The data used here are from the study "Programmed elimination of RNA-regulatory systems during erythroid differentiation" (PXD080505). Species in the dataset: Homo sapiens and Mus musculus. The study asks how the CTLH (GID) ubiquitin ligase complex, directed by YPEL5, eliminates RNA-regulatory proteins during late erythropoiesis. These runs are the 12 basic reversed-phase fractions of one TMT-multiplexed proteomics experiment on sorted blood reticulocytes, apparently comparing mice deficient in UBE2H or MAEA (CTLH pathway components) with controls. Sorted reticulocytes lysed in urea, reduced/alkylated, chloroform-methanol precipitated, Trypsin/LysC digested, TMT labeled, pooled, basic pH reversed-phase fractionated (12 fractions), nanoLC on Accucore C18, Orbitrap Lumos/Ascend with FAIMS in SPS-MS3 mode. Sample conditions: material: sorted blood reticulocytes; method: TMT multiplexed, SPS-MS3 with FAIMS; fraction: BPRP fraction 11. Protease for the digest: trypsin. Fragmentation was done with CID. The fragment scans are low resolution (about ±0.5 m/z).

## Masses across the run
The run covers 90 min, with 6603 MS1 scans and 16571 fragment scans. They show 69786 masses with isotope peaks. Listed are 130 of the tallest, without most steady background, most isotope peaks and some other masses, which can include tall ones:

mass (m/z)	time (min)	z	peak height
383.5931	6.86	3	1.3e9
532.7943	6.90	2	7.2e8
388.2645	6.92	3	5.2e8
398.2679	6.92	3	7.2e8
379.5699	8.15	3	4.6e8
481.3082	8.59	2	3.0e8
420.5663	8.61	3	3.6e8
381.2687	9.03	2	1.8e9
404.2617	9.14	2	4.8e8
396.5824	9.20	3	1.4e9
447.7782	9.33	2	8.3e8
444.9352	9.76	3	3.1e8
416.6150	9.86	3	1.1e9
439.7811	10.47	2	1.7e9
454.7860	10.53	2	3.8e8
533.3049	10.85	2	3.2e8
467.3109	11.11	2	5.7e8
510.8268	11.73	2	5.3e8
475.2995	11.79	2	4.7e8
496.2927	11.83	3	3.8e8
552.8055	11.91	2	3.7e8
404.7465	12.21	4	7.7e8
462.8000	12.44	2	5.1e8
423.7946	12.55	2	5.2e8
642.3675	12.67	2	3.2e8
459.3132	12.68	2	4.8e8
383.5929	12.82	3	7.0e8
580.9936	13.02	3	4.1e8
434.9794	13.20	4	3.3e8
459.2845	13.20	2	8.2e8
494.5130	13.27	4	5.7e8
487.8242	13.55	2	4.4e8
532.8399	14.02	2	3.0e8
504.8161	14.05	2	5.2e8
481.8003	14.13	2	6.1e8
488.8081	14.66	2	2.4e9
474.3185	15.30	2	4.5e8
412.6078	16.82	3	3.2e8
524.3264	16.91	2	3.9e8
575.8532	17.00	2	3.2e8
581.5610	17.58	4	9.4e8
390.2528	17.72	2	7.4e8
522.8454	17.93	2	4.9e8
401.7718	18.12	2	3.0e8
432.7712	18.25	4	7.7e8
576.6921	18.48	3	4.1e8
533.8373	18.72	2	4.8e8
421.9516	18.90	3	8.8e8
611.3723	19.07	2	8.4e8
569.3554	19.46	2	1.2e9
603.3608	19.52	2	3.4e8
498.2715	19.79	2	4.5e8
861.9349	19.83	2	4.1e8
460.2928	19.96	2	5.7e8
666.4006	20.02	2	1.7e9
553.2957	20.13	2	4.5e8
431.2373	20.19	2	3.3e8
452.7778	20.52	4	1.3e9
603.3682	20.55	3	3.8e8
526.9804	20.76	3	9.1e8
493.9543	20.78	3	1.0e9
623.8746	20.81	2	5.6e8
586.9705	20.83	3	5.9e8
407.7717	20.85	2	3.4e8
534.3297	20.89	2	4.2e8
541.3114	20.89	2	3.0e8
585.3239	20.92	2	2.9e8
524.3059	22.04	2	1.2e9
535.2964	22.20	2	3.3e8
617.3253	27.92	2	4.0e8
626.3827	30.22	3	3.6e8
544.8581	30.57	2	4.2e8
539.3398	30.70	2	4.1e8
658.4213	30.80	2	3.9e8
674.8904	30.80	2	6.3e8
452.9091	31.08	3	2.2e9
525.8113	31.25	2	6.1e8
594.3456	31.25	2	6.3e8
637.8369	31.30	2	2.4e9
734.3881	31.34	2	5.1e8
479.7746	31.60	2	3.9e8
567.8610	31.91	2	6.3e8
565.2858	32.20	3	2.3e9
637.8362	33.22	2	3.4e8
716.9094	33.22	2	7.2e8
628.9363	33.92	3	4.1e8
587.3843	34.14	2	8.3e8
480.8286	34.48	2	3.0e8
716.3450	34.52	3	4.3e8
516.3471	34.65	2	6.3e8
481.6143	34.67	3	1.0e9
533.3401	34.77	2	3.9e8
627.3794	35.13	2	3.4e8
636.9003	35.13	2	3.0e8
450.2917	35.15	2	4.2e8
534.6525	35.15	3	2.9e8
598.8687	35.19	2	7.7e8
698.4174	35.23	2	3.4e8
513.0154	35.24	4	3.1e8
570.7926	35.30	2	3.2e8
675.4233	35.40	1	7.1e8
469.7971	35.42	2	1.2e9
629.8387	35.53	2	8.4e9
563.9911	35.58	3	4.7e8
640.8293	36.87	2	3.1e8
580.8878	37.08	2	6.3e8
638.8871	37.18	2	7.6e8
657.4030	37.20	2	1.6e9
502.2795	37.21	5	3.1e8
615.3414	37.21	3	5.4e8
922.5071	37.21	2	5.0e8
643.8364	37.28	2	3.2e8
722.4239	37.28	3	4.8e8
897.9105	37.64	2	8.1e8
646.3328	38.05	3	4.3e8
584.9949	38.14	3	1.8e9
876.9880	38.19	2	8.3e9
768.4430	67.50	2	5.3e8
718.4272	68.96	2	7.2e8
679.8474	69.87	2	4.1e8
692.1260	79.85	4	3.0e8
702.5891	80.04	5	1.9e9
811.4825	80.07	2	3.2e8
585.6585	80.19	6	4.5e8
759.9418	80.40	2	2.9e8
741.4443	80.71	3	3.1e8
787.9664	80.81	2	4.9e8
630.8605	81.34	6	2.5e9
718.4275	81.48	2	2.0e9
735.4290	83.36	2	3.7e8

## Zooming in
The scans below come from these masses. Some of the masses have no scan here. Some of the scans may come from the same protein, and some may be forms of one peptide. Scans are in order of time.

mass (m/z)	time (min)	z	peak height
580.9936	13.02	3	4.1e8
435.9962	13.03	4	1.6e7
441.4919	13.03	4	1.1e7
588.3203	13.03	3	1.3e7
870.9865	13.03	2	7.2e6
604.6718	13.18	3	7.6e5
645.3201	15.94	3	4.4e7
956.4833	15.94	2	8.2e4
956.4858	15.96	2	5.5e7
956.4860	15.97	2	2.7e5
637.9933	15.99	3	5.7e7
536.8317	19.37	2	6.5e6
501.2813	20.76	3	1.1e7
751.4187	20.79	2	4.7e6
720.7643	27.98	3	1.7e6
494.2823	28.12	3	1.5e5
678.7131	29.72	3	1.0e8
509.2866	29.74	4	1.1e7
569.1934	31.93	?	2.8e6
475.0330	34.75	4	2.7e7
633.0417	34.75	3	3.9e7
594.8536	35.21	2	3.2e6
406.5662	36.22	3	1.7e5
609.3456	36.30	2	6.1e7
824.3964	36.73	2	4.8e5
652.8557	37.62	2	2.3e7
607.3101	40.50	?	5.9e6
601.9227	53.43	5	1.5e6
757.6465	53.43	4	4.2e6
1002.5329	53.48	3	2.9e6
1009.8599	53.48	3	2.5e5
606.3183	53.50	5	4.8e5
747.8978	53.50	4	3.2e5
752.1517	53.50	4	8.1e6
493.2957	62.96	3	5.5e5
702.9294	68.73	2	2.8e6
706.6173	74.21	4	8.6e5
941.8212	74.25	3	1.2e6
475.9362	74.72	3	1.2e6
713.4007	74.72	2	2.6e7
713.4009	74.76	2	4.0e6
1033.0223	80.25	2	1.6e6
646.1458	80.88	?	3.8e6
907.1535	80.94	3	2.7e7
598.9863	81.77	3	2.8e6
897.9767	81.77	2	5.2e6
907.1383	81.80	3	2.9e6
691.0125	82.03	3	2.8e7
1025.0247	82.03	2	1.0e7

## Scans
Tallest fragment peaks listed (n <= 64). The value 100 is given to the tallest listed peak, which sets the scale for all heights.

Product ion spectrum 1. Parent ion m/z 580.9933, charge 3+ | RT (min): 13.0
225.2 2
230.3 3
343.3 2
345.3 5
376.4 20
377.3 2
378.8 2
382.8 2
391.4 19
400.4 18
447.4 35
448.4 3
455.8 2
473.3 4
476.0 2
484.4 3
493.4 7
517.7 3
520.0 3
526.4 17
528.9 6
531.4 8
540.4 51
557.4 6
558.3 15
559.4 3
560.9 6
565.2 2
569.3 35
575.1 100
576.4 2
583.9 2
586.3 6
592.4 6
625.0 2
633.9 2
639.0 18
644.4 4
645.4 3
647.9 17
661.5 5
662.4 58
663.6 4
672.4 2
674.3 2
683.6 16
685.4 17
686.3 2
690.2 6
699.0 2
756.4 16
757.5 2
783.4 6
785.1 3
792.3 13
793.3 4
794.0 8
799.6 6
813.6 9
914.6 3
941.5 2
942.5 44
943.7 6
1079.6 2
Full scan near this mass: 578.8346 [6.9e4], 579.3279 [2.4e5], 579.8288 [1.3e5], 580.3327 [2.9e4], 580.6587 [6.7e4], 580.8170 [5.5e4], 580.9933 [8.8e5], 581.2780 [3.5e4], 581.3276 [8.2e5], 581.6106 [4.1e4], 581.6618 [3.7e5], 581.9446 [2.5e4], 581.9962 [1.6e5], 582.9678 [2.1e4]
Suggested sequence: (+229.16)-DQLVAGEHSQAK(+229.16) - very high, 99%
Source protein: Spectrin alpha chain, erythrocytic 1 (Spta1, P08032)
Peak assignments: 345.3 [b1] | 376.4 [y1] | 377.3 [y1 13C] | 400.4 [y5++] | 447.4 [y2] | 448.4 [y2 13C] | 473.3 [b2] | 493.4 [y7++] | 528.9 [y8++] | 531.4 [b8-H2O++] | 540.4 [b8++] | 557.4 [y3-H2O] | 558.3 [a3 or y3-NH3] | 569.3 [b3-NH3 or y9-H2O++] | 575.1 [prec-H2O+++] | 583.9 [b9++] | 586.3 [b3] | 639.0 [b10-H2O++] | 644.4 [y4-H2O] | 647.9 [b10++] | 662.4 [y4] | 663.6 [y4 13C] | 683.6 [b11++] | 685.4 [b4] | 686.3 [b4 13C] | 699.0 [y11++] | 756.4 [b5] | 757.5 [b5 13C] | 799.6 [y5] | 813.6 [b6] | 942.5 [b7] | 943.7 [b7 13C] | 1079.6 [b8]

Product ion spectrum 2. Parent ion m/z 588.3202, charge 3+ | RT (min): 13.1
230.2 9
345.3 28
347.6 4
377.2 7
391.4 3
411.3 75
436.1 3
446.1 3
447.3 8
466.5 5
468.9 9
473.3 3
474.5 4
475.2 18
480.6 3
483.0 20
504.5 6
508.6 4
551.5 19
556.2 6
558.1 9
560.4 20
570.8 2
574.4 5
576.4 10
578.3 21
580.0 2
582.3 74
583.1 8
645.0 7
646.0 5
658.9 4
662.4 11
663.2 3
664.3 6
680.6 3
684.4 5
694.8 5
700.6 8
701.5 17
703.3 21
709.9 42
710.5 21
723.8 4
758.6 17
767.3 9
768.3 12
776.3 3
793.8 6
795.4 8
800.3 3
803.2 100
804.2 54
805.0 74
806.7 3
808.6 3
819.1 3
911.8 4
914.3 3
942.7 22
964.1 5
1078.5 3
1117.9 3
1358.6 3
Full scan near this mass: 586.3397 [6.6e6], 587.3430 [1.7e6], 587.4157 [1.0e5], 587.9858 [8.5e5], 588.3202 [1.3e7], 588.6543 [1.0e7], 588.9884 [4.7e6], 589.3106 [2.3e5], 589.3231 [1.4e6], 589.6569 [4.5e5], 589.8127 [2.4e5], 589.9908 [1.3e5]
Relative to scan 1, the neutral mass is about 21.98 Da heavier. The peaks in common include scan 1's b1, b2, y2 and y4. Moved by the same mass, divided by the ion's charge: that scan's b8++ to 551.5, b10++ to 658.9, y7++ to 504.5, y11++ to 709.9.
Suggested sequence: (+229.16)-DQLVAGEHSQAK(+229.16), carrying a sodium ion in place of a proton (+21.982 Da) at an undetermined site - high, 90%
Source protein: Spectrin alpha chain, erythrocytic 1 (Spta1, P08032)
Peak assignments: 345.3 [b1] | 447.3 [y2] | 473.3 [b2] | 483.0 [b7++] | 504.5 [y7++] | 551.5 [b8++] | 582.3 [prec-H2O+++] | 658.9 [b10++] | 662.4 [y4] | 709.9 [y11++] | 795.4 [b6-H2O] | 1078.5 [y8]

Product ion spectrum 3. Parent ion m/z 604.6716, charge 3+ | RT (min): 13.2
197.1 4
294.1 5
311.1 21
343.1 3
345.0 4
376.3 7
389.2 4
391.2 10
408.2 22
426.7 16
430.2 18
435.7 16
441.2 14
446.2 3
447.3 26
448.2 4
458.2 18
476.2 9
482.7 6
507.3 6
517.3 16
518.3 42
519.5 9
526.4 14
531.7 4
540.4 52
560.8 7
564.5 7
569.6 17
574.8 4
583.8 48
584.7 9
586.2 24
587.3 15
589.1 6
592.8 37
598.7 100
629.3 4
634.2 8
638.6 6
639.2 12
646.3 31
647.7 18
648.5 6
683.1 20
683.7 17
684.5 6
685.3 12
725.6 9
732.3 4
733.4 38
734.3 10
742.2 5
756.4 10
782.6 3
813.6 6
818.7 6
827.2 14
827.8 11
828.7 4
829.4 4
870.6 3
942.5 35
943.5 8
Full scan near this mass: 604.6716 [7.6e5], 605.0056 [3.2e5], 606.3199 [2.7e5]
Relative to scan 1, this peptide measures about 71.03 Da heavier. Shared peaks include that scan's b3, b4, b5, b7, b8++, b9++, b10++ and b11++. Shifted by that mass, divided by the ion's charge: scan 1's y1 to 447.3 (y2 here), y2 to 518.3 (y3 here), y4 to 733.4 (y5 here), y5 to 870.6 (y6 here), y5++ to 435.7 (y6++ here).
Suggested sequence: (+229.16)-DQLVAGEHSQAK(+229.16)A - very high, 99%
Source protein: Spectrin alpha chain, erythrocytic 1 (Spta1, P08032)
Peak assignments: 426.7 [y6-H2O++] | 430.2 [y2-NH3] | 435.7 [y6++] | 447.3 [y2] | 448.2 [y2 13C] | 518.3 [y3] | 519.5 [y3 13C] | 540.4 [b8++] | 583.8 [b9++] | 586.2 [b3] | 598.7 [prec-H2O+++] | 629.3 [y4-NH3] | 646.3 [y4] | 647.7 [b10++] | 683.7 [b11++] | 685.3 [b4] | 725.6 [y12-H2O++] | 733.4 [y5] | 756.4 [b5] | 870.6 [y6] | 942.5 [b7] | 943.5 [b7 13C]

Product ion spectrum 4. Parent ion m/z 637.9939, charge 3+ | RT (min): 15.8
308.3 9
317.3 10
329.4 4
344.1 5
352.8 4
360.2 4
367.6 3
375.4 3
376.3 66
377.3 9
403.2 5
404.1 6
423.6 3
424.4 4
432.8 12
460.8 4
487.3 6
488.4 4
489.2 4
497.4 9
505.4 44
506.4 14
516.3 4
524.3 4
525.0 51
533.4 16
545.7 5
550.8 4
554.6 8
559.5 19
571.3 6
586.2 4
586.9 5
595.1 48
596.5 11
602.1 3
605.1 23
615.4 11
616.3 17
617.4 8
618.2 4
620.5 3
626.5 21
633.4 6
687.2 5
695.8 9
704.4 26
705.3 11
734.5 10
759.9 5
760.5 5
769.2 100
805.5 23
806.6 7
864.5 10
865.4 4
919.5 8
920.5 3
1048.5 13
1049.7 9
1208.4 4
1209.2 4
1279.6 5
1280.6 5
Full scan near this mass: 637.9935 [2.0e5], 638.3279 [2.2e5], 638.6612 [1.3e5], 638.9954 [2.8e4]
Suggested sequence: (+229.16)-VNQYANEC(+57.02)AQEK(+229.16) - very high, 99%
Source protein: Spectrin alpha chain, erythrocytic 1 (Spta1, P08032)
Peak assignments: 317.3 [y3++] | 329.4 [b1] | 352.8 [y4++] | 376.3 [y1] | 377.3 [y1 13C] | 432.8 [y5++] | 487.3 [y2-H2O] | 497.4 [y6++] | 505.4 [y2] | 506.4 [y2 13C] | 525.0 [b7++] | 571.3 [b3] | 605.1 [b8++] | 615.4 [y3-H2O] | 616.3 [y3-NH3] | 617.4 [y3-NH3 13C] | 633.4 [y3] | 704.4 [y4 or b10++] | 734.5 [b4] | 769.2 [b11++] | 805.5 [b5] | 806.6 [b5 13C] | 864.5 [y5] | 865.4 [y5 13C] | 919.5 [b6] | 920.5 [b6 13C] | 1048.5 [b7] | 1279.6 [b9]

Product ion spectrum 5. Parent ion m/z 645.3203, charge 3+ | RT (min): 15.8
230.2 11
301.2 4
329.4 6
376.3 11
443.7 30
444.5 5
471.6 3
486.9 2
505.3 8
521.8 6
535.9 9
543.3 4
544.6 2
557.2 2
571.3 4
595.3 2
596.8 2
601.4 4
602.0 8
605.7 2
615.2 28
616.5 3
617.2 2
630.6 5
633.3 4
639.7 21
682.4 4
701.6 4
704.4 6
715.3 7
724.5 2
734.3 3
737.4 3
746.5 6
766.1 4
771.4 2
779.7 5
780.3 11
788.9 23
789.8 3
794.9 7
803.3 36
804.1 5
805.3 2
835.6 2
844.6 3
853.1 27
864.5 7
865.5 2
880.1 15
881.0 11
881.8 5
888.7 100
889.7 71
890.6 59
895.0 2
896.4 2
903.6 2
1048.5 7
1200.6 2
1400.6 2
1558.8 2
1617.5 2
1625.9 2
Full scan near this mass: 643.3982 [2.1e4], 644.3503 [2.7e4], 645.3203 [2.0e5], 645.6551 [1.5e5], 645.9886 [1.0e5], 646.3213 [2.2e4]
Relative to scan 4, this peptide measures about 21.98 Da heavier. Recurring here: scan 4's b1, b3, b4, y1, y2, y3 and y5. Shifted by that mass, divided by the ion's charge: scan 4's b7++ to 535.9, b11++ to 780.3.
Suggested sequence: (+229.16)-VNQYANEC(+57.02)AQEK(+229.16) with a sodium ion in place of a proton (+21.982 Da) (unlocalised) - high, 90%
Source protein: Spectrin alpha chain, erythrocytic 1 (Spta1, P08032)
Peak assignments: 329.4 [b1] | 376.3 [y1] | 505.3 [y2] | 535.9 [b7++] | 543.3 [a3] | 571.3 [b3] | 633.3 [y3] | 639.7 [prec-H2O+++] | 682.4 [y9++] | 704.4 [y4] | 715.3 [b10++] | 734.3 [b4] | 737.4 [y10-H2O++] | 746.5 [y10++] | 780.3 [b11++] | 803.3 [y11++] | 864.5 [y5] | 865.5 [y5 13C] | 1200.6 [y8] | 1558.8 [b11]

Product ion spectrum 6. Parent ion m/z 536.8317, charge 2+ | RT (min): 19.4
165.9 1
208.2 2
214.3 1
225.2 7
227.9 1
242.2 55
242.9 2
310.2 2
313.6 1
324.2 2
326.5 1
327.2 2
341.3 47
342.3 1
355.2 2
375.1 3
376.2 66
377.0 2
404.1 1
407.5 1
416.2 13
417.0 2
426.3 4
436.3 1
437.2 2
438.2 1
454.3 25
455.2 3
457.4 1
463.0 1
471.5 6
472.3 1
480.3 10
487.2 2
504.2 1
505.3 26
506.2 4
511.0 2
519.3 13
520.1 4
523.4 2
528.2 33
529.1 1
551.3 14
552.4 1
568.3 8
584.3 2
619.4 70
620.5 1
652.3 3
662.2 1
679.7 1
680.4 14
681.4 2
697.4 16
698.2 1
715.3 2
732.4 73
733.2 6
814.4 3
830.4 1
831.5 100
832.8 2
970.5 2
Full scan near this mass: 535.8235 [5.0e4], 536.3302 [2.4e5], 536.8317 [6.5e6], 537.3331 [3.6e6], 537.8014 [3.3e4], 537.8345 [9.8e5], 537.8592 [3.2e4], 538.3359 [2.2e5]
Suggested sequence: IQVLNEK(+229.16) - very high, 99%
Source protein: Spectrin alpha chain, erythrocytic 1 (Spta1, P08032)
Peak assignments: 225.2 [b2-NH3] | 242.2 [b2] | 324.2 [b3-NH3] | 341.3 [b3] | 376.2 [y1] | 377.0 [y1 13C] | 416.2 [y5++] | 426.3 [a4] | 437.2 [b4-NH3] | 454.3 [b4] | 455.2 [b4 13C] | 480.3 [y6++] | 487.2 [y2-H2O] | 505.3 [y2] | 506.2 [y2 13C] | 528.2 [prec-H2O++] | 551.3 [b5-NH3] | 552.4 [b5-NH3 13C] | 568.3 [b5] | 619.4 [y3] | 620.5 [y3 13C] | 680.4 [b6-NH3] | 681.4 [b6-NH3 13C] | 697.4 [b6] | 698.2 [b6 13C] | 715.3 [y4-NH3] | 732.4 [y4] | 733.2 [y4 13C] | 814.4 [y5-NH3] | 831.5 [y5]

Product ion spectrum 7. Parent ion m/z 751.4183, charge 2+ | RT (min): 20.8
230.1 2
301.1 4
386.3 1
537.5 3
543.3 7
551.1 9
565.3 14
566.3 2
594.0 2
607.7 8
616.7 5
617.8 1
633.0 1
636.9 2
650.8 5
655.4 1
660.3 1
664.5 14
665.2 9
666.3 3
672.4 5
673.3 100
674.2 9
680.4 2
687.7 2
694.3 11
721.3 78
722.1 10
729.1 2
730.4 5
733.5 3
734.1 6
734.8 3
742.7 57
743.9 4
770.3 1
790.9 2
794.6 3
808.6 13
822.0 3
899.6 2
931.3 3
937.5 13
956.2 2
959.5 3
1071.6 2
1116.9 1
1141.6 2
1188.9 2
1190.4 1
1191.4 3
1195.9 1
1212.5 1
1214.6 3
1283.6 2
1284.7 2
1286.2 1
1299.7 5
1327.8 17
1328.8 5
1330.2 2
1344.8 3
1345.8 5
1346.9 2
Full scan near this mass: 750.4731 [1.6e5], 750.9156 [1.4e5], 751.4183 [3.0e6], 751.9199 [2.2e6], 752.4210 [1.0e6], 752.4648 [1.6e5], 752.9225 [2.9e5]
Suggested sequence: (+229.16)-AIEEQHAALLR and a sodium ion in place of a proton (+21.982 Da), position not fixed by the fragments - high, 90%
Source protein: Spectrin alpha chain, erythrocytic 1 (Spta1, P08032)
Peak assignments: 301.1 [b1] | 537.5 [a3] | 543.3 [y5] | 551.1 [b8++] | 565.3 [b3] | 566.3 [b3 13C] | 664.5 [b10++] | 680.4 [y6] | 694.3 [b4] | 742.7 [prec-H2O++] | 808.6 [y7] | 937.5 [y8] | 959.5 [b6] | 1071.6 [y9-NH3] | 1214.6 [b9] | 1299.7 [a10] | 1327.8 [b10] | 1328.8 [b10 13C]

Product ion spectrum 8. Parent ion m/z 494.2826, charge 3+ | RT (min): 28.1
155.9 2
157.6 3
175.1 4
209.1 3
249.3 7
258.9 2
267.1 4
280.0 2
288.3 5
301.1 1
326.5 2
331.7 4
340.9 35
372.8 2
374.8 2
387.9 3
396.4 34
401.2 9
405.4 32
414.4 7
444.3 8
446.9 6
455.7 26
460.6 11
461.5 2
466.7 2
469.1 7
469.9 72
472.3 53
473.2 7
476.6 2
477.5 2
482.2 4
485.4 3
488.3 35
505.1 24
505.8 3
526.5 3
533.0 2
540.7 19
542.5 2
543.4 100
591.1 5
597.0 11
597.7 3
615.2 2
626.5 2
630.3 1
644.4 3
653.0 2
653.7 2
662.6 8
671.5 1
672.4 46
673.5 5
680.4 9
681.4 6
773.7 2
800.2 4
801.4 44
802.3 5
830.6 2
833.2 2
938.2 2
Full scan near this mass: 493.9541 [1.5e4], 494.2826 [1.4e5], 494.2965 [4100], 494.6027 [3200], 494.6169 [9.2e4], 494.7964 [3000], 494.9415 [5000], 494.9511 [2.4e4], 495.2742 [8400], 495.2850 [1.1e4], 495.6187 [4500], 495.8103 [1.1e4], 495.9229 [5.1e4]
Suggested sequence: (+229.16)-AIEEQ(+0.98)HAALLR - very high, 98%
Source protein: Spectrin alpha chain, erythrocytic 1 (Spta1, P08032)
Peak assignments: 175.1 [y1] | 288.3 [y2] | 340.9 [y6++] | 401.2 [y3 or b5++] | 405.4 [y7++] | 414.4 [b2] | 460.6 [b6-H2O++ or y8-H2O++] | 469.9 [y8++ or b6++] | 472.3 [y4] | 473.2 [y4 13C] | 488.3 [prec-H2O+++] | 505.1 [b7++] | 540.7 [b8++] | 543.4 [y5 or b3] | 591.1 [y10++] | 597.0 [b9++] | 672.4 [b4] | 673.5 [b4 13C] | 680.4 [y6] | 801.4 [b5] | 802.3 [b5 13C]

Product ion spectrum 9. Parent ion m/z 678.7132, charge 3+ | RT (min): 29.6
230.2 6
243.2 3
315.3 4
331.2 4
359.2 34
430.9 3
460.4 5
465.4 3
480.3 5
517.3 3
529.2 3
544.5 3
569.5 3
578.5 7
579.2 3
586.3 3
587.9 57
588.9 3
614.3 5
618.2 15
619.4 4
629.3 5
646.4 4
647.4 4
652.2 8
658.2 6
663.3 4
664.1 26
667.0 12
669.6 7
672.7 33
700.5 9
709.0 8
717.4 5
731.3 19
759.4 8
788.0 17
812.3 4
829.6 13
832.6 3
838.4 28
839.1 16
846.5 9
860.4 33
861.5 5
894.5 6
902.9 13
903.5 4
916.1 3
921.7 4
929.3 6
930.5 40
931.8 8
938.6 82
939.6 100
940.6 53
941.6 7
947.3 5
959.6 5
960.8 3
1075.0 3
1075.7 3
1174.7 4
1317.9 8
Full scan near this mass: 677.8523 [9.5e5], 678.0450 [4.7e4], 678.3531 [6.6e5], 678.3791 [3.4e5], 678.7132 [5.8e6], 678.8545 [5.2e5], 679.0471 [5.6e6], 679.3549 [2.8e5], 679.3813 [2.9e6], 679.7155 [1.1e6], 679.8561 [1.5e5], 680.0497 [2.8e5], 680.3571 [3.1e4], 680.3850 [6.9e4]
Suggested sequence: (+229.16)-ETGTLESQLEANK(+229.16)R - very high, 99%
Source protein: Spectrin alpha chain, erythrocytic 1 (Spta1, P08032)
Peak assignments: 331.2 [a1] | 359.2 [b1] | 480.3 [y6++] | 517.3 [b3] | 529.2 [b8-H2O++] | 587.9 [y8++] | 618.2 [b4] | 646.4 [y3] | 652.2 [y9++] | 672.7 [prec-H2O+++] | 709.0 [y10++] | 717.4 [y4] | 731.3 [b5] | 759.4 [y11++] | 788.0 [y12++] | 829.6 [y13-H2O++] | 838.4 [y13++] | 846.5 [y5] | 860.4 [b6] | 861.5 [b6 13C] | 930.5 [b13++] | 947.3 [b7] | 959.6 [y6] | 1174.7 [y8]

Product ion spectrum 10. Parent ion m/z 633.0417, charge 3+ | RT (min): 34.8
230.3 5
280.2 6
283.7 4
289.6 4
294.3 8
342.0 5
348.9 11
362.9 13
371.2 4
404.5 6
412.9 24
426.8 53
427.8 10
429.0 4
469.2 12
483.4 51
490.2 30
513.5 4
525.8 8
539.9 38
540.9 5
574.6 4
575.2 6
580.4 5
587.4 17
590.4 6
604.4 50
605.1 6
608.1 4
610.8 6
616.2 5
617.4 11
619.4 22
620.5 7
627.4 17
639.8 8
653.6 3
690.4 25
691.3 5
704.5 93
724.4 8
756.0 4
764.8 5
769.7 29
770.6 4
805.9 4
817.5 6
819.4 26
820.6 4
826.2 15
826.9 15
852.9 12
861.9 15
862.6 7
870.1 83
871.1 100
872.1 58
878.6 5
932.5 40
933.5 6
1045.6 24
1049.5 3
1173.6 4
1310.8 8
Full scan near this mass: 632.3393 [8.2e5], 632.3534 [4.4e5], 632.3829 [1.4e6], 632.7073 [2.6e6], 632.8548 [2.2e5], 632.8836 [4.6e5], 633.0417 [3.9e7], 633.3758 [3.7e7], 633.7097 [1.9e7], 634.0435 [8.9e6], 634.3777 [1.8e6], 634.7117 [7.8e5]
Suggested sequence: (+229.16)-K(+229.16)HQLLEAEMLAR - very high, 99%
Source protein: Spectrin alpha chain, erythrocytic 1 (Spta1, P08032)
Peak assignments: 294.3 [b1++] | 362.9 [b2++] | 426.8 [b3++] | 483.4 [b4++] | 490.2 [y4] | 539.9 [b5++] | 587.4 [b1 or y10++] | 604.4 [b6++] | 619.4 [y5] | 620.5 [y5 13C] | 627.4 [prec-H2O+++] | 639.8 [b7++] | 690.4 [y6] | 691.3 [y6 13C] | 704.5 [b8++] | 724.4 [b2] | 769.7 [b9++] | 817.5 [b10-H2O++] | 819.4 [y7] | 826.9 [b10++] | 861.9 [b11++] | 932.5 [y8] | 933.5 [y8 13C] | 1045.6 [y9] | 1173.6 [y10] | 1310.8 [y11]

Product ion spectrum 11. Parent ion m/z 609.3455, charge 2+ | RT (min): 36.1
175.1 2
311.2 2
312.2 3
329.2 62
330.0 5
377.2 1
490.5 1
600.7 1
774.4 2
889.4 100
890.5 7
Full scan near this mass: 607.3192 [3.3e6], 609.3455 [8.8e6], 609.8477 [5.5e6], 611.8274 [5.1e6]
Suggested sequence: (+229.16)-FLNAVDPGR - very high, 99%
Source protein: Spectrin alpha chain, erythrocytic 1 (Spta1, P08032)
Peak assignments: 175.1 [y1] | 311.2 [y3-H2O] | 312.2 [y3-NH3] | 329.2 [y3] | 377.2 [b1] | 774.4 [b5] | 889.4 [b6] | 890.5 [b6 13C]

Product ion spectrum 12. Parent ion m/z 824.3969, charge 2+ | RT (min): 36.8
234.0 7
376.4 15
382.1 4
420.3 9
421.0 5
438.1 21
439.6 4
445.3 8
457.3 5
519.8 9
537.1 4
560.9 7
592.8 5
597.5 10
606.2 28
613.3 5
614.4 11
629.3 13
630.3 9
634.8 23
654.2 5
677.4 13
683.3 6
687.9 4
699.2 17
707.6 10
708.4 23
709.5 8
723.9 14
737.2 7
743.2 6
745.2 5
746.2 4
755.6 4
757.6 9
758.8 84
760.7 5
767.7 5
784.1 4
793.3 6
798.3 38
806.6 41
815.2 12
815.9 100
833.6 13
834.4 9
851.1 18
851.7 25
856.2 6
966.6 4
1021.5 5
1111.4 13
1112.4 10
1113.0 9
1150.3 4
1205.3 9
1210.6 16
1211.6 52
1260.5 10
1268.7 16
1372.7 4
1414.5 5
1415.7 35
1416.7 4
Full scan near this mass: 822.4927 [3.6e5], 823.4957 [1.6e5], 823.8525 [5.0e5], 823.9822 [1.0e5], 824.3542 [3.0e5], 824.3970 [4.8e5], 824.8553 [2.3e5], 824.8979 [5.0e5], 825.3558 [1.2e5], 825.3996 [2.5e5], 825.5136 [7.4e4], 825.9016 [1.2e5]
Suggested sequence: (+229.16)-SQPAGYDYVGFTN - very high, 99%
Source protein: Spectrin alpha chain, erythrocytic 1 (Spta1, P08032)
Peak assignments: 234.0 [y2] | 421.0 [y4-NH3] | 438.1 [y4] | 445.3 [b2] | 537.1 [y5] | 613.3 [b4] | 683.3 [y6-NH3] | 798.3 [y7-NH3] | 1111.4 [b8] | 1112.4 [b8 13C] | 1210.6 [b9] | 1414.5 [b11]

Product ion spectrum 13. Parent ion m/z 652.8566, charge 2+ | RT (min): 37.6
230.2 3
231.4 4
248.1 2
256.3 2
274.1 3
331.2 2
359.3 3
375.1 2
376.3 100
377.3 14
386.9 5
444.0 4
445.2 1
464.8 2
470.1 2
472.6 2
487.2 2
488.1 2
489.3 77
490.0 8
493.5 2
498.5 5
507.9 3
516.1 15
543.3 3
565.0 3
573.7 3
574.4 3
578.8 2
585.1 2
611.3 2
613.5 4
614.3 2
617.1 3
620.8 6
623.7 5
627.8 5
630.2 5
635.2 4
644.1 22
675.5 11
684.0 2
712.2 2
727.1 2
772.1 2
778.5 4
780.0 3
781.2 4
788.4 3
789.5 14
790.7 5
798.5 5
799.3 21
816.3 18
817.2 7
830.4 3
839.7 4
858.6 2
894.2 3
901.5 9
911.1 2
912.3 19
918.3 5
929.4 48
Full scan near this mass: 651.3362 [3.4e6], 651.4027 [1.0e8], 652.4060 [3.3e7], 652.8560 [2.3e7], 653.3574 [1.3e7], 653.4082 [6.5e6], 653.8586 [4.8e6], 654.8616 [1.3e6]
Suggested sequence: ASDLENWIK(+229.16) - very high, 99%
Source protein: Spectrin alpha chain, erythrocytic 1 (Spta1, P08032)
Peak assignments: 274.1 [b3] | 376.3 [y1] | 377.3 [y1 13C] | 489.3 [y2] | 516.1 [b5] | 630.2 [b6] | 644.1 [prec-H2O++] | 675.5 [y3] | 788.4 [a7] | 789.5 [y4] | 790.7 [y4 13C] | 799.3 [b7-NH3] | 816.3 [b7] | 817.2 [b7 13C] | 901.5 [y5-NH3 or a8] | 912.3 [b8-NH3] | 929.4 [b8]

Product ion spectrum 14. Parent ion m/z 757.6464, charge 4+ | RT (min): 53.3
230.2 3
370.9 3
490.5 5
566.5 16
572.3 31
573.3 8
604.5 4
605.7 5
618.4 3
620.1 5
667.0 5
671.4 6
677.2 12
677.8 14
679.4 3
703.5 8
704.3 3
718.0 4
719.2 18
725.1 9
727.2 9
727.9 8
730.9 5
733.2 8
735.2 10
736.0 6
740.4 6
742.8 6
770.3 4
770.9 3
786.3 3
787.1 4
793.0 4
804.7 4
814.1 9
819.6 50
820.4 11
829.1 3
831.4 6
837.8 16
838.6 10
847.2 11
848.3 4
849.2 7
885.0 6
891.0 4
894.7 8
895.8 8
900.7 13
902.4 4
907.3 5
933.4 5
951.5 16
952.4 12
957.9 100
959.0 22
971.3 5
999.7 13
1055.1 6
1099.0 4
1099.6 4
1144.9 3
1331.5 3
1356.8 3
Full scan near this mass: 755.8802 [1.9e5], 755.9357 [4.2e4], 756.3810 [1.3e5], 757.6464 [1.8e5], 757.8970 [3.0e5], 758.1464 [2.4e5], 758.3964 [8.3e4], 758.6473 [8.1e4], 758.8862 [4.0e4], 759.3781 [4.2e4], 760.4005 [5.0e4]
Suggested sequence: (+229.16)-VQDVC(+57.02)AQGEDILNK(+229.16)EETQNK(+229.16), carrying a sodium ion in place of a proton (+21.982 Da) at an undetermined site - high, 90%
Source protein: Spectrin alpha chain, erythrocytic 1 (Spta1, P08032)
Peak assignments: 566.5 [y10+++] | 572.3 [b3] | 573.3 [b3 13C] | 618.4 [y3] | 671.4 [b4] | 719.2 [y4] | 733.2 [y15+++] | 819.6 [y17+++] | 831.4 [b5] | 849.2 [y10++] | 900.7 [y19+++] | 902.4 [b6] | 971.3 [y12++] | 999.7 [y13++ or y6] | 1099.0 [y15++] | 1331.5 [b10] | 1356.8 [y7]

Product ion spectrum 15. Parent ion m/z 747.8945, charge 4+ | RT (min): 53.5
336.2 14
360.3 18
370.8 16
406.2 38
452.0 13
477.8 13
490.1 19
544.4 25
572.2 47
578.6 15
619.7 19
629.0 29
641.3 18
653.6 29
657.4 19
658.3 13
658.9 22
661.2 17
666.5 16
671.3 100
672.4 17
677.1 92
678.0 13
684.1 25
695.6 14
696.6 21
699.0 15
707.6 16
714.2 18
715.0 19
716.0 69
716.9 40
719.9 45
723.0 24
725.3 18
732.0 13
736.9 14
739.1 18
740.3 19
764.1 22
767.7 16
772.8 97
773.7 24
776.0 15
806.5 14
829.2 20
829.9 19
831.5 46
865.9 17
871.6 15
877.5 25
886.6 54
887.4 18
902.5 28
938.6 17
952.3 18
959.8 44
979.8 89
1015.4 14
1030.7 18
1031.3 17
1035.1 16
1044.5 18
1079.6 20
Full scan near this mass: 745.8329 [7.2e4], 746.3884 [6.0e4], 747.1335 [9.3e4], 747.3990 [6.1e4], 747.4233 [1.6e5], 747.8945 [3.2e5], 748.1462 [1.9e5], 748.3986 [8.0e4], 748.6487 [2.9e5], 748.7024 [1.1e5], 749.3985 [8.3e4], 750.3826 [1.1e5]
Relative to scan 14, the neutral mass is about 39.01 Da lighter. Recurring here: that scan's b3, b4, b5 and b6. Shifted by that mass, divided by the ion's charge: that scan's y10++ to 829.9, y15++ to 1079.6.
Suggested sequence: (+229.16)-VQDVC(+57.02)AQGEDILN(-17.03)K(+229.16)EETQNK(+229.16) - low, 60%; or (+229.16)-VQDVC(+57.02)AQGEDILNK(+229.16)EETQ(-17.03)NK(+229.16) - very low, 10%; or (+229.16)-VQDVC(+57.02)AQGEDILNK(+229.16)EETQN(-17.03)K(+229.16) - very low, 5%
Positional isomers that this scan does not fully resolve.
Source protein: Spectrin alpha chain, erythrocytic 1 (Spta1, P08032), if the peptide is right
Peak assignments, assuming the first: 544.4 [a3 or b8++] | 572.2 [b3] | 666.5 [b10++] | 671.3 [b4] | 672.4 [b4 13C] | 723.0 [b11++] | 829.9 [y10++] | 831.5 [b5] | 902.5 [b6] | 979.8 [y13++] | 1030.7 [b7] | 1044.5 [y14++] | 1079.6 [y15++]

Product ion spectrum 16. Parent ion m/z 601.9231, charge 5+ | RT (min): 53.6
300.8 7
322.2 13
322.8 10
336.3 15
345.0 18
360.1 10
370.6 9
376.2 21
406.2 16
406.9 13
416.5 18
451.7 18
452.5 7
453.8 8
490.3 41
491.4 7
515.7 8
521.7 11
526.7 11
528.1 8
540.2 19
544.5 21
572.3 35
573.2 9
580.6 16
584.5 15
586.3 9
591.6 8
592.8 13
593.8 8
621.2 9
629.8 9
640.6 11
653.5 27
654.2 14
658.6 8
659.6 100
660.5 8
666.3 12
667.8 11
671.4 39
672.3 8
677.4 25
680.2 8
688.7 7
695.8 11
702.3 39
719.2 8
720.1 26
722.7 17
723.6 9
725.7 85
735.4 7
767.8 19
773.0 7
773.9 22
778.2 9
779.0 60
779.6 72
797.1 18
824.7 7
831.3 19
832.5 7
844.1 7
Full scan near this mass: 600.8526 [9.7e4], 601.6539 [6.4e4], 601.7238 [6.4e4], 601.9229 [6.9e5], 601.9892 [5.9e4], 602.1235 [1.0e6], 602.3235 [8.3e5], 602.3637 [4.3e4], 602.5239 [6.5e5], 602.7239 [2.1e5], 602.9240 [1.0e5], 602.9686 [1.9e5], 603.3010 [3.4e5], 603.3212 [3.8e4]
Relative to scan 14, this peptide measures about 21.98 Da lighter. Recurring here: that scan's b3, b4 and b5. Moved by the same mass, divided by the ion's charge: scan 14's y15+++ to 725.7.
Suggested sequence: (+229.16)-VQDVC(+57.02)AQGEDILNK(+229.16)EETQNK(+229.16) - very high, 99%
Source protein: Spectrin alpha chain, erythrocytic 1 (Spta1, P08032)
Peak assignments: 376.2 [y1] | 490.3 [y2] | 491.4 [y2 13C] | 572.3 [b3] | 573.2 [b3 13C] | 659.6 [y13+++] | 666.3 [b10++] | 671.4 [b4] | 672.3 [b4 13C] | 702.3 [y14+++] | 722.7 [b11++] | 725.7 [y15+++] | 779.6 [b12++] | 831.3 [b5] | 832.5 [b5 13C]

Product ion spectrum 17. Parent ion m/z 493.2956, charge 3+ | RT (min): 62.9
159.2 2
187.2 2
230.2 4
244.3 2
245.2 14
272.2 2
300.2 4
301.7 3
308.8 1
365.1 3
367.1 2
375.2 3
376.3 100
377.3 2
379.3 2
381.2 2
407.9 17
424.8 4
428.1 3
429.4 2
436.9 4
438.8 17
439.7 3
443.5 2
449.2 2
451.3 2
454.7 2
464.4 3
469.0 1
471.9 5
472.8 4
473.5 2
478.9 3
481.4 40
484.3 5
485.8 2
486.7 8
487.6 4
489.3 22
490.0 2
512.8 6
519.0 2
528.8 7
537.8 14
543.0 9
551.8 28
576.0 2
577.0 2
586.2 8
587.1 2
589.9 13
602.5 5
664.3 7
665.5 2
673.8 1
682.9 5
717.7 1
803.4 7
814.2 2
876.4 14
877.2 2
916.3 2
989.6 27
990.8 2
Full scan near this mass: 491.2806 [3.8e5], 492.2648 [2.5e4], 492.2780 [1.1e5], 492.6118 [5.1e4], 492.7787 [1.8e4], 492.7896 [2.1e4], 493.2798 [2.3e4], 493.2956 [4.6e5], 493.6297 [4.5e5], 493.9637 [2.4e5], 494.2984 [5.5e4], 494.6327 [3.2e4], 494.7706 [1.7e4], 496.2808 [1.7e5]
Suggested sequence: IWNHLPDIIK(+229.16) - very high, 99%
Source protein: Spectrin alpha chain, erythrocytic 1 (Spta1, P08032)
Peak assignments: 159.2 [Imm-W] | 245.2 [y2++] | 272.2 [a2] | 300.2 [b2] | 301.7 [y3++] | 376.3 [y1] | 377.3 [y1 13C] | 407.9 [y5++] | 438.8 [b7++] | 464.4 [y6++] | 489.3 [y2] | 543.0 [b9-H2O++] | 551.8 [b9++] | 589.9 [y8++] | 602.5 [y3] | 664.3 [b5] | 665.5 [b5 13C] | 682.9 [y9++] | 876.4 [b7] | 989.6 [b8] | 990.8 [b8 13C]

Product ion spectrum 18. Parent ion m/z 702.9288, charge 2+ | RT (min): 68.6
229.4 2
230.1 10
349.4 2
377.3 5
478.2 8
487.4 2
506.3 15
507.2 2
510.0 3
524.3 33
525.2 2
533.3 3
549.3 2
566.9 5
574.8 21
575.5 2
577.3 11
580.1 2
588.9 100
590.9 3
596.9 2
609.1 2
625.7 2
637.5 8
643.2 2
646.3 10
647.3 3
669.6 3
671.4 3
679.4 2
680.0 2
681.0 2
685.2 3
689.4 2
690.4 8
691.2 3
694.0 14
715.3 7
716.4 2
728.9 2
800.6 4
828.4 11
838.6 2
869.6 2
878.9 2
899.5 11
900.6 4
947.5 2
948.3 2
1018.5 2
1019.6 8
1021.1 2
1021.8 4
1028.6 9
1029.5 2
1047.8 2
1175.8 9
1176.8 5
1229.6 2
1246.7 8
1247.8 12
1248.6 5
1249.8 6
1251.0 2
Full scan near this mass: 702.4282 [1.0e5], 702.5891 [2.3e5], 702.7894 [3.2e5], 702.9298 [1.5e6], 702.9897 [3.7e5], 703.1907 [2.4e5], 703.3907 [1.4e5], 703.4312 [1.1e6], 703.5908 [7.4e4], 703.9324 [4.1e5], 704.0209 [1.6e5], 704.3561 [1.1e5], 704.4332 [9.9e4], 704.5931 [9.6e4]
Suggested sequence: (+229.16)-FEALK(+229.16)EPL - very high, 99%
Source protein: Spectrin alpha chain, erythrocytic 1 (Spta1, P08032)
Peak assignments: 377.3 [b1] | 478.2 [a2] | 506.3 [b2] | 507.2 [b2 13C] | 524.3 [b5++] | 549.3 [a3] | 577.3 [b3] | 588.9 [b6++] | 637.5 [b7++] | 690.4 [b4] | 691.2 [b4 13C] | 694.0 [prec-H2O++] | 715.3 [y4] | 716.4 [y4 13C] | 828.4 [y5] | 899.5 [y6] | 900.6 [y6 13C] | 1019.6 [a5] | 1028.6 [y7] | 1029.5 [y7 13C]

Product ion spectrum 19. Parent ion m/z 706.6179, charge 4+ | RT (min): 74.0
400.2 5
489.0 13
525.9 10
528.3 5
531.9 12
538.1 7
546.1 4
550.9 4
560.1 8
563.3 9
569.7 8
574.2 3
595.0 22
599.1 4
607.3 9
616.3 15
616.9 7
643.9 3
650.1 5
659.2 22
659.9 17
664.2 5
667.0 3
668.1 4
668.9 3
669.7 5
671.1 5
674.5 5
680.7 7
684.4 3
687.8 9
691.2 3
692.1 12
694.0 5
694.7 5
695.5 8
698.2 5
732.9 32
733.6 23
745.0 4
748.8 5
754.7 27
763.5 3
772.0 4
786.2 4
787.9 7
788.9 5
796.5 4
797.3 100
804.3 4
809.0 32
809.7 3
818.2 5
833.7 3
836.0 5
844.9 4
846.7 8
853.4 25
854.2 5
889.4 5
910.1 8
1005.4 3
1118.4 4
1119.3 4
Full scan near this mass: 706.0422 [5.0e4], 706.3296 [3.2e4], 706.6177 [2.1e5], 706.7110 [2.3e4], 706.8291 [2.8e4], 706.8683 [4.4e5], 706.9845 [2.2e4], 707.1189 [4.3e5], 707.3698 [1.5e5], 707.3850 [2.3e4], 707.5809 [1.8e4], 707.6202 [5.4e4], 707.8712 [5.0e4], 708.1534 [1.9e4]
Suggested sequence: GTQLYEANQLLQFENNAEDLK(+229.16)R - very high, 99%
Source protein: Spectrin alpha chain, erythrocytic 1 (Spta1, P08032)
Peak assignments: 563.3 [b5 or y12-H2O+++] | 595.0 [y8++] | 607.3 [b11-H2O++ or y13+++] | 616.3 [b11++] | 659.2 [y9++] | 687.8 [y15+++] | 692.1 [b6] | 732.9 [y10++] | 754.7 [y17+++] | 797.3 [y11++] | 809.0 [y18+++ or b14-H2O++] | 846.7 [y19+++] | 853.4 [y12++] | 889.4 [y5] | 910.1 [y13++] | 1005.4 [b9] | 1118.4 [b10]

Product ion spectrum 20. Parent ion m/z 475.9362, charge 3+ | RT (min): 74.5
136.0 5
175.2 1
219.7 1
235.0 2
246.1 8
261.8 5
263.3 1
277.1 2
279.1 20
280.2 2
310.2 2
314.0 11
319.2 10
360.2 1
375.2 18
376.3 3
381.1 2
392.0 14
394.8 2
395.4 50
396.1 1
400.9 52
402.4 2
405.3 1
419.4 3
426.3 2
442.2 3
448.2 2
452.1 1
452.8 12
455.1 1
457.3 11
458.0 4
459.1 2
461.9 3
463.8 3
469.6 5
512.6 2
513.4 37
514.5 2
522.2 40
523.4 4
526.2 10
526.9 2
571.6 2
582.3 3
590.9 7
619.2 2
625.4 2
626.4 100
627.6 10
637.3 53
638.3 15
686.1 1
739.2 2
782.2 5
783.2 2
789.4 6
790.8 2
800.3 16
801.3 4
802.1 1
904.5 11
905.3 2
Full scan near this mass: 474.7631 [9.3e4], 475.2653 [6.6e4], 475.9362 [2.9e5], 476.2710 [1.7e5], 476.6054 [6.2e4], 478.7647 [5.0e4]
Suggested sequence: (+229.16)-VIALYDFEAR - very high, 99%
Source protein: Spectrin alpha chain, erythrocytic 1 (Spta1, P08032)
Peak assignments: 136.0 [Imm-Y] | 246.1 [y2] | 261.8 [y4++] | 310.2 [y5-H2O++] | 314.0 [b4++] | 319.2 [y5++] | 375.2 [y3] | 376.3 [y3 13C] | 395.4 [b5++] | 400.9 [y6++] | 442.2 [b2] | 452.8 [b6++] | 457.3 [y7++] | 513.4 [b3] | 514.5 [b3 13C] | 522.2 [y4] | 523.4 [y4 13C] | 526.2 [b7++] | 590.9 [b8++] | 619.2 [y5-H2O] | 626.4 [b4 or b9++] | 637.3 [y5] | 638.3 [y5 13C] | 789.4 [b5] | 800.3 [y6] | 801.3 [y6 13C] | 904.5 [b6] | 905.3 [b6 13C]

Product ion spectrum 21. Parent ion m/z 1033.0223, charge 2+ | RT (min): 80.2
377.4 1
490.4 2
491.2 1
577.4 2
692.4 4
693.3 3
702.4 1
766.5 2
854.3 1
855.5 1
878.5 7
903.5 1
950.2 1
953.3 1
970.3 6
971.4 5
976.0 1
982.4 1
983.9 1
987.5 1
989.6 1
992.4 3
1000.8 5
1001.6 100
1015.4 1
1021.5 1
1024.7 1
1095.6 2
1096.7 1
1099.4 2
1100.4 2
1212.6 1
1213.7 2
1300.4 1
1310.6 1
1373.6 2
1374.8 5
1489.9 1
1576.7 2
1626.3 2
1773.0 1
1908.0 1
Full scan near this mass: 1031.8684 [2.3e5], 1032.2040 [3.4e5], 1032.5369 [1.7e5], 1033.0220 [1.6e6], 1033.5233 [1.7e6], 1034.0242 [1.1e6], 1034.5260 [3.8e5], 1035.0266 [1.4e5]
Suggested sequence: (+229.16)-FLSDYDELSGWM(+15.99)K(+229.16) - high, 90%
Source protein: Spectrin alpha chain, erythrocytic 1 (Spta1, P08032)
Peak assignments: 970.3 [b6]

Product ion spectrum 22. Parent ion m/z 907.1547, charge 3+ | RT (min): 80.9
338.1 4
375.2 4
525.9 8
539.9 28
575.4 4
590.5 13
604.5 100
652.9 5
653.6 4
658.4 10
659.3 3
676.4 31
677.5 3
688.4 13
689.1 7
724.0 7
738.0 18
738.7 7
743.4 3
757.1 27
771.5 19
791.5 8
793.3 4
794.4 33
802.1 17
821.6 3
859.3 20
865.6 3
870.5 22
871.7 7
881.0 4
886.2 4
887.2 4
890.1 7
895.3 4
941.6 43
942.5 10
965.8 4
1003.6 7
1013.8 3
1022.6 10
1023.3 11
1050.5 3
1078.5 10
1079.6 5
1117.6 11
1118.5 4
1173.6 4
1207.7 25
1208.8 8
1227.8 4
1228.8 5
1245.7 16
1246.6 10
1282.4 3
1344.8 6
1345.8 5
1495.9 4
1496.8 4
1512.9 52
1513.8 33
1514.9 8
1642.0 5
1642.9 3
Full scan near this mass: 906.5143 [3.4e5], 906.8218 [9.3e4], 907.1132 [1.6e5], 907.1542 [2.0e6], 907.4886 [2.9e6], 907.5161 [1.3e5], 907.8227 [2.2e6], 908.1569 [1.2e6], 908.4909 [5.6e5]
Suggested sequence: (+229.16)-LEGELVAHEPAVQNVLDTAESLR - very high, 99%
Source protein: Spectrin alpha chain, erythrocytic 1 (Spta1, P08032)
Peak assignments: 375.2 [y3] | 539.9 [b8++] | 575.4 [y5] | 604.5 [b9++] | 652.9 [b10++] | 658.4 [b4] | 676.4 [y6] | 677.5 [y6 13C] | 688.4 [b11++ or y19+++] | 738.0 [b12++] | 743.4 [a5] | 757.1 [y14++] | 771.5 [b5] | 791.5 [y7] | 802.1 [b13++] | 821.6 [y15++] | 859.3 [b14++] | 870.5 [b6] | 881.0 [y16-H2O++] | 890.1 [y16++] | 941.6 [b7] | 942.5 [b7 13C] | 1003.6 [y9] | 1022.6 [b17++ or y19-H2O++] | 1078.5 [b8] | 1079.6 [b8 13C] | 1117.6 [y10] | 1118.5 [y10 13C] | 1207.7 [b9 or b21-H2O++] | 1245.7 [y11] | 1246.6 [y11 13C] | 1344.8 [y12] | 1345.8 [y12 13C] | 1512.9 [y14] | 1513.8 [y14 13C] | 1642.0 [y15] | 1642.9 [y15 13C]

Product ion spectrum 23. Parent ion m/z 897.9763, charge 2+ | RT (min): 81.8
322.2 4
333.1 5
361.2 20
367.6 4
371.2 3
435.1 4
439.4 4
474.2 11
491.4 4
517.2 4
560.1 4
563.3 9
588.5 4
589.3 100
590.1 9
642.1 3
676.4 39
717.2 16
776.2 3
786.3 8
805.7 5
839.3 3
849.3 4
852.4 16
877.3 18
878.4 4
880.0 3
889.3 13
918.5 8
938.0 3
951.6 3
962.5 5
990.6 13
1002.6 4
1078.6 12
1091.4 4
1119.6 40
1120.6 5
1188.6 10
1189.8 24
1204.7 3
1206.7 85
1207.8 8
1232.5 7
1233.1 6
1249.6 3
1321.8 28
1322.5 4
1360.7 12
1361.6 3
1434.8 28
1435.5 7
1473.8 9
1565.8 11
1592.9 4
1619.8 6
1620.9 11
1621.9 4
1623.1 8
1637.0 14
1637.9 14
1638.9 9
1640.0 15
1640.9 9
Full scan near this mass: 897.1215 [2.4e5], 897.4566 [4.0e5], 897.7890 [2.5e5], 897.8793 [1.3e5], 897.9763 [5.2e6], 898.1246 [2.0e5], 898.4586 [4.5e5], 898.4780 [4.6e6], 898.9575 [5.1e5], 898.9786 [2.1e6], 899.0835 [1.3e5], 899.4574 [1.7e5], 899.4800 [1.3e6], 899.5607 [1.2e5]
Suggested sequence: (+229.16)-MLDQC(+57.02)LELQLFR - very high, 99%
Source protein: Spectrin alpha chain, erythrocytic 1 (Spta1, P08032)
Peak assignments: 322.2 [y2] | 333.1 [a1] | 361.2 [b1] | 435.1 [y3] | 474.2 [b2] | 563.3 [y4] | 589.3 [b3] | 676.4 [y5] | 717.2 [b4] | 849.3 [a5] | 877.3 [b5] | 878.4 [b5 13C] | 889.3 [prec-H2O++] | 918.5 [y7] | 962.5 [a6] | 990.6 [b6] | 1078.6 [y8] | 1119.6 [b7] | 1120.6 [b7 13C] | 1188.6 [y9-H2O] | 1189.8 [y9-NH3] | 1204.7 [a8] | 1206.7 [y9] | 1207.8 [y9 13C] | 1232.5 [b8] | 1321.8 [y10] | 1360.7 [b9] | 1361.6 [b9 13C] | 1434.8 [y11] | 1473.8 [b10] | 1592.9 [a11] | 1620.9 [b11] | 1621.9 [b11 13C]

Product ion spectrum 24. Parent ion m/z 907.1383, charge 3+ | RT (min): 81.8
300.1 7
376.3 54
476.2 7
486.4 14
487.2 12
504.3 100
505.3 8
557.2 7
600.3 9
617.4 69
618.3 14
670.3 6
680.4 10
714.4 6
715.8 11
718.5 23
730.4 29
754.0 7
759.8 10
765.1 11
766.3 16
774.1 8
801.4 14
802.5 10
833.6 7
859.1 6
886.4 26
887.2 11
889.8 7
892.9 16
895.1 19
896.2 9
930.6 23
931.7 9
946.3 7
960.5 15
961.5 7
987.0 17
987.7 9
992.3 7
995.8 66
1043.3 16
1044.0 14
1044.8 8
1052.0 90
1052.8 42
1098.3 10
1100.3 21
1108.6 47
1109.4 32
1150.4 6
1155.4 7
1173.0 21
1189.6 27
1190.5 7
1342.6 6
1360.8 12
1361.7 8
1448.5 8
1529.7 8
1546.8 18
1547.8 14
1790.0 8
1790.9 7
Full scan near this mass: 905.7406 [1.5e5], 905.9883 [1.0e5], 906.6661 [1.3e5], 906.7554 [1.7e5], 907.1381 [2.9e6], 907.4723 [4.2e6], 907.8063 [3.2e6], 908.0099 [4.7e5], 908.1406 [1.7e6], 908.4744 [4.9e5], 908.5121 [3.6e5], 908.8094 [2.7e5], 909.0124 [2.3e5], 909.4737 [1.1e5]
Suggested sequence: QEAFLENEDLGNSVGSVEALLQK(+229.16) - very high, 99%
Source protein: Spectrin alpha chain, erythrocytic 1 (Spta1, P08032)
Peak assignments: 376.3 [y1] | 476.2 [b4] | 486.4 [y2-H2O] | 504.3 [y2] | 505.3 [y2 13C] | 600.3 [y3-NH3] | 617.4 [y3] | 618.3 [y3 13C] | 680.4 [y11++] | 718.5 [b6] | 730.4 [y4] | 765.1 [b14-H2O++] | 766.3 [y13++] | 774.1 [b14++] | 801.4 [y5] | 886.4 [b17-H2O++] | 930.6 [y6] | 931.7 [y6 13C] | 995.8 [b19++] | 1043.3 [b20-H2O++] | 1052.0 [b20++] | 1108.6 [b21++] | 1173.0 [b22++] | 1189.6 [b10] | 1190.5 [b10 13C] | 1342.6 [b12-H2O] | 1360.8 [b12] | 1361.7 [b12 13C] | 1529.7 [b14-NH3] | 1546.8 [b14] | 1547.8 [b14 13C] | 1790.0 [b17] | 1790.9 [b17 13C]

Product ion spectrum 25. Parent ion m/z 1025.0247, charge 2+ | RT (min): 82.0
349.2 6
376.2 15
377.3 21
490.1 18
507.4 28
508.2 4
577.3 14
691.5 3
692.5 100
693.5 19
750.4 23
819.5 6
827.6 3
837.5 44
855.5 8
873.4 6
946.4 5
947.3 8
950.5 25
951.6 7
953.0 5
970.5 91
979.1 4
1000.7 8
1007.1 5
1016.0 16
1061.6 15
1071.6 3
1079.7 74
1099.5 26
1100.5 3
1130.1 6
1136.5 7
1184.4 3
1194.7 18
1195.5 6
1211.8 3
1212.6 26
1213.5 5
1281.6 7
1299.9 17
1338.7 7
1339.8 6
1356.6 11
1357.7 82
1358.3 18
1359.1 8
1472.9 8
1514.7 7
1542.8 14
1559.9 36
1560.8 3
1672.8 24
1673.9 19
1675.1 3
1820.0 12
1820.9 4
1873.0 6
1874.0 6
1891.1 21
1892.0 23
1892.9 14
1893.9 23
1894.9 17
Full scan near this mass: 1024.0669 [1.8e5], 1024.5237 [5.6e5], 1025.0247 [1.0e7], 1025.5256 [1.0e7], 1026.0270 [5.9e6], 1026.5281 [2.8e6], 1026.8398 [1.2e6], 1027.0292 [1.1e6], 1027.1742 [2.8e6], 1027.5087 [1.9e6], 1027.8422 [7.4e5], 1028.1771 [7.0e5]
Suggested sequence: (+229.16)-FLSDYDELSGWMK(+229.16) - very high, 99%
Source protein: Spectrin alpha chain, erythrocytic 1 (Spta1, P08032)
Peak assignments: 349.2 [a1] | 376.2 [y1] | 377.3 [b1] | 507.4 [y2] | 577.3 [b3] | 692.5 [b4] | 693.5 [y3] | 750.4 [y4] | 819.5 [y5-H2O] | 827.6 [a5] | 837.5 [y5] | 855.5 [b5] | 950.5 [y6] | 951.6 [y6 13C] | 970.5 [b6] | 1016.0 [prec-H2O++] | 1061.6 [y7-H2O] | 1071.6 [a7] | 1079.7 [y7] | 1099.5 [b7] | 1100.5 [b7 13C] | 1194.7 [y8] | 1212.6 [b8] | 1213.5 [b8 13C] | 1281.6 [b9-H2O] | 1299.9 [b9] | 1338.7 [b10-H2O] | 1339.8 [b10-H2O 13C] | 1356.6 [b10] | 1357.7 [y9] | 1472.9 [y10] | 1514.7 [a11] | 1542.8 [b11] | 1559.9 [y11] | 1560.8 [y11 13C] | 1672.8 [y12]

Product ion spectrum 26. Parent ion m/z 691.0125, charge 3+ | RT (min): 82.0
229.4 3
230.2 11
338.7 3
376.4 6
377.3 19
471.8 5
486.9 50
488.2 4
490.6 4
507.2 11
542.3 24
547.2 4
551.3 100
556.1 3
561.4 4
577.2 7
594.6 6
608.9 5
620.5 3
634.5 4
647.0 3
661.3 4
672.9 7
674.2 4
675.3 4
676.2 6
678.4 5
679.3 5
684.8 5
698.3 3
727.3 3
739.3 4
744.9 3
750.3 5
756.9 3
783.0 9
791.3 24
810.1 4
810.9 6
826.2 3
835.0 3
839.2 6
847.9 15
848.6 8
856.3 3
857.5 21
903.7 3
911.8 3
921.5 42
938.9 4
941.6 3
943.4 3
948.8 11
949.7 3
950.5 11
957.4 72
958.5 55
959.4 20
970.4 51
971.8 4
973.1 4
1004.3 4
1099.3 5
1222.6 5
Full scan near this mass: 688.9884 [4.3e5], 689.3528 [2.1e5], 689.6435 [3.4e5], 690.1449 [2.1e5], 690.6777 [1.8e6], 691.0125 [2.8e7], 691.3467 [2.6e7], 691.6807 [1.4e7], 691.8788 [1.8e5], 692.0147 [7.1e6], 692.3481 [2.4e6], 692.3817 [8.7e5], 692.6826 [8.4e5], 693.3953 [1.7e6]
Against scan 25, this peptide measures about 21.98 Da heavier. The peaks in common include that scan's b1, b6, y1, y2, y4 and y6.
Suggested sequence: (+229.16)-FLSDYDELSGWMK(+229.16), carrying a sodium ion in place of a proton (+21.982 Da) at an undetermined site - high, 90%
Source protein: Spectrin alpha chain, erythrocytic 1 (Spta1, P08032)
Peak assignments: 376.4 [y1] | 377.3 [b1] | 507.2 [y2] | 542.3 [y7-H2O++] | 551.3 [y7++] | 561.4 [b7++] | 661.3 [b9++] | 750.3 [y4] | 791.3 [y11++] | 847.9 [y12++] | 950.5 [y6] | 970.4 [b6]

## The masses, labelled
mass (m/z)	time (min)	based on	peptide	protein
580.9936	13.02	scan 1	(+229.16)-DQLVAGEHSQAK(+229.16)	Spta1
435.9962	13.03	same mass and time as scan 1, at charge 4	(+229.16)-DQLVAGEHSQAK(+229.16)	Spta1
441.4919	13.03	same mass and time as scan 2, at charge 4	(+229.16)-DQLVAGEHSQAK(+229.16) with a sodium ion in place of a proton (+21.982 Da); the site is not settled	Spta1
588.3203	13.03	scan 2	(+229.16)-DQLVAGEHSQAK(+229.16), carrying a sodium ion in place of a proton (+21.982 Da) at an undetermined site	Spta1
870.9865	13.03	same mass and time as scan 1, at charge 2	(+229.16)-DQLVAGEHSQAK(+229.16)	Spta1
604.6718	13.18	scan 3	(+229.16)-DQLVAGEHSQAK(+229.16)A	Spta1
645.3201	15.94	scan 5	(+229.16)-VNQYANEC(+57.02)AQEK(+229.16) with a sodium ion in place of a proton (+21.982 Da); the site is not settled	Spta1
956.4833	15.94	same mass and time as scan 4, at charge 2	(+229.16)-VNQYANEC(+57.02)AQEK(+229.16)	Spta1
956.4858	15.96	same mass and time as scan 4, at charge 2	(+229.16)-VNQYANEC(+57.02)AQEK(+229.16)	Spta1
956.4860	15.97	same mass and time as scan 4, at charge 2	(+229.16)-VNQYANEC(+57.02)AQEK(+229.16)	Spta1
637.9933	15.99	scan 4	(+229.16)-VNQYANEC(+57.02)AQEK(+229.16)	Spta1
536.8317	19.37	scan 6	IQVLNEK(+229.16)	Spta1
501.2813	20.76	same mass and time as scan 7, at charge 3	(+229.16)-AIEEQHAALLR + a sodium ion in place of a proton (+21.982 Da) (site open)	Spta1
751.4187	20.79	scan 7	(+229.16)-AIEEQHAALLR plus a sodium ion in place of a proton (+21.982 Da), site not determined	Spta1
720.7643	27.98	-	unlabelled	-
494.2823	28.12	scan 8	(+229.16)-AIEEQ(+0.98)HAALLR	Spta1
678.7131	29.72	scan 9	(+229.16)-ETGTLESQLEANK(+229.16)R	Spta1
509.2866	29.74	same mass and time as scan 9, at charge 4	(+229.16)-ETGTLESQLEANK(+229.16)R	Spta1
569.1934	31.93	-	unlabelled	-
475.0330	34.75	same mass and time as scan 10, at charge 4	(+229.16)-K(+229.16)HQLLEAEMLAR	Spta1
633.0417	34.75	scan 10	(+229.16)-K(+229.16)HQLLEAEMLAR	Spta1
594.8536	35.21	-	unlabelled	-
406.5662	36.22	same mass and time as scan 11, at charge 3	(+229.16)-FLNAVDPGR	Spta1
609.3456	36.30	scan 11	(+229.16)-FLNAVDPGR	Spta1
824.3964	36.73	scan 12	(+229.16)-SQPAGYDYVGFTN	Spta1
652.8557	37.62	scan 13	ASDLENWIK(+229.16)	Spta1
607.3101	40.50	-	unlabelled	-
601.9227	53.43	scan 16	(+229.16)-VQDVC(+57.02)AQGEDILNK(+229.16)EETQNK(+229.16)	Spta1
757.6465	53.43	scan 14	(+229.16)-VQDVC(+57.02)AQGEDILNK(+229.16)EETQNK(+229.16) + a sodium ion in place of a proton (+21.982 Da) (site open)	Spta1
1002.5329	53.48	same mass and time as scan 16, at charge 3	(+229.16)-VQDVC(+57.02)AQGEDILNK(+229.16)EETQNK(+229.16)	Spta1
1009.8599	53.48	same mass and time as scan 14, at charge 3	(+229.16)-VQDVC(+57.02)AQGEDILNK(+229.16)EETQNK(+229.16) and a sodium ion in place of a proton (+21.982 Da), position not fixed by the fragments	Spta1
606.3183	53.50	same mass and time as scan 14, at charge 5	(+229.16)-VQDVC(+57.02)AQGEDILNK(+229.16)EETQNK(+229.16) and a sodium ion in place of a proton (+21.982 Da), position not fixed by the fragments	Spta1
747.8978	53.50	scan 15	(+229.16)-VQDVC(+57.02)AQGEDILN(-17.03)K(+229.16)EETQNK(+229.16) (uncertain)	Spta1, if the peptide is right
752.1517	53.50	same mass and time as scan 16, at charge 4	(+229.16)-VQDVC(+57.02)AQGEDILNK(+229.16)EETQNK(+229.16)	Spta1
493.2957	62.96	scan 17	IWNHLPDIIK(+229.16)	Spta1
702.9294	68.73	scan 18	(+229.16)-FEALK(+229.16)EPL	Spta1
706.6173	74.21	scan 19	GTQLYEANQLLQFENNAEDLK(+229.16)R	Spta1
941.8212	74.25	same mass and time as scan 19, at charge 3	GTQLYEANQLLQFENNAEDLK(+229.16)R	Spta1
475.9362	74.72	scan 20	(+229.16)-VIALYDFEAR	Spta1
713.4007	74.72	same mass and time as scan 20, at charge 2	(+229.16)-VIALYDFEAR	Spta1
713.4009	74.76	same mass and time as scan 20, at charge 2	(+229.16)-VIALYDFEAR	Spta1
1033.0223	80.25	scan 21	(+229.16)-FLSDYDELSGWM(+15.99)K(+229.16)	Spta1
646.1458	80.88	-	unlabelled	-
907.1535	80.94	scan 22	(+229.16)-LEGELVAHEPAVQNVLDTAESLR	Spta1
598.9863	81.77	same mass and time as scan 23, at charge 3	(+229.16)-MLDQC(+57.02)LELQLFR	Spta1
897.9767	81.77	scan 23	(+229.16)-MLDQC(+57.02)LELQLFR	Spta1
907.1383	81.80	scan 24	QEAFLENEDLGNSVGSVEALLQK(+229.16)	Spta1
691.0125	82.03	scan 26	(+229.16)-FLSDYDELSGWMK(+229.16) + a sodium ion in place of a proton (+21.982 Da) (site open)	Spta1
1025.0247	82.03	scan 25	(+229.16)-FLSDYDELSGWMK(+229.16)	Spta1

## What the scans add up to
- Scans 1, 2, 3, 4, 5, 6, 7, 8, 9, 10, 11, 12, 13, 14, 16, 17, 18, 19, 20, 21, 22, 23, 24, 25 and 26: 19 peptides of Spectrin alpha chain, erythrocytic 1 (Spta1, P08032). These scans cover residues 215-226, 373-385, 493-515, 678-699, 773-780, 980-989, 1296-1304, 1388-1399, 1646-1657, 1756-1778, 1873-1892, 1899-1905, 1989-2011, 2126-2135, 2184-2197, 2318-2326 and 2398-2410 of its 2415 residues. Scan 15 may belong here too.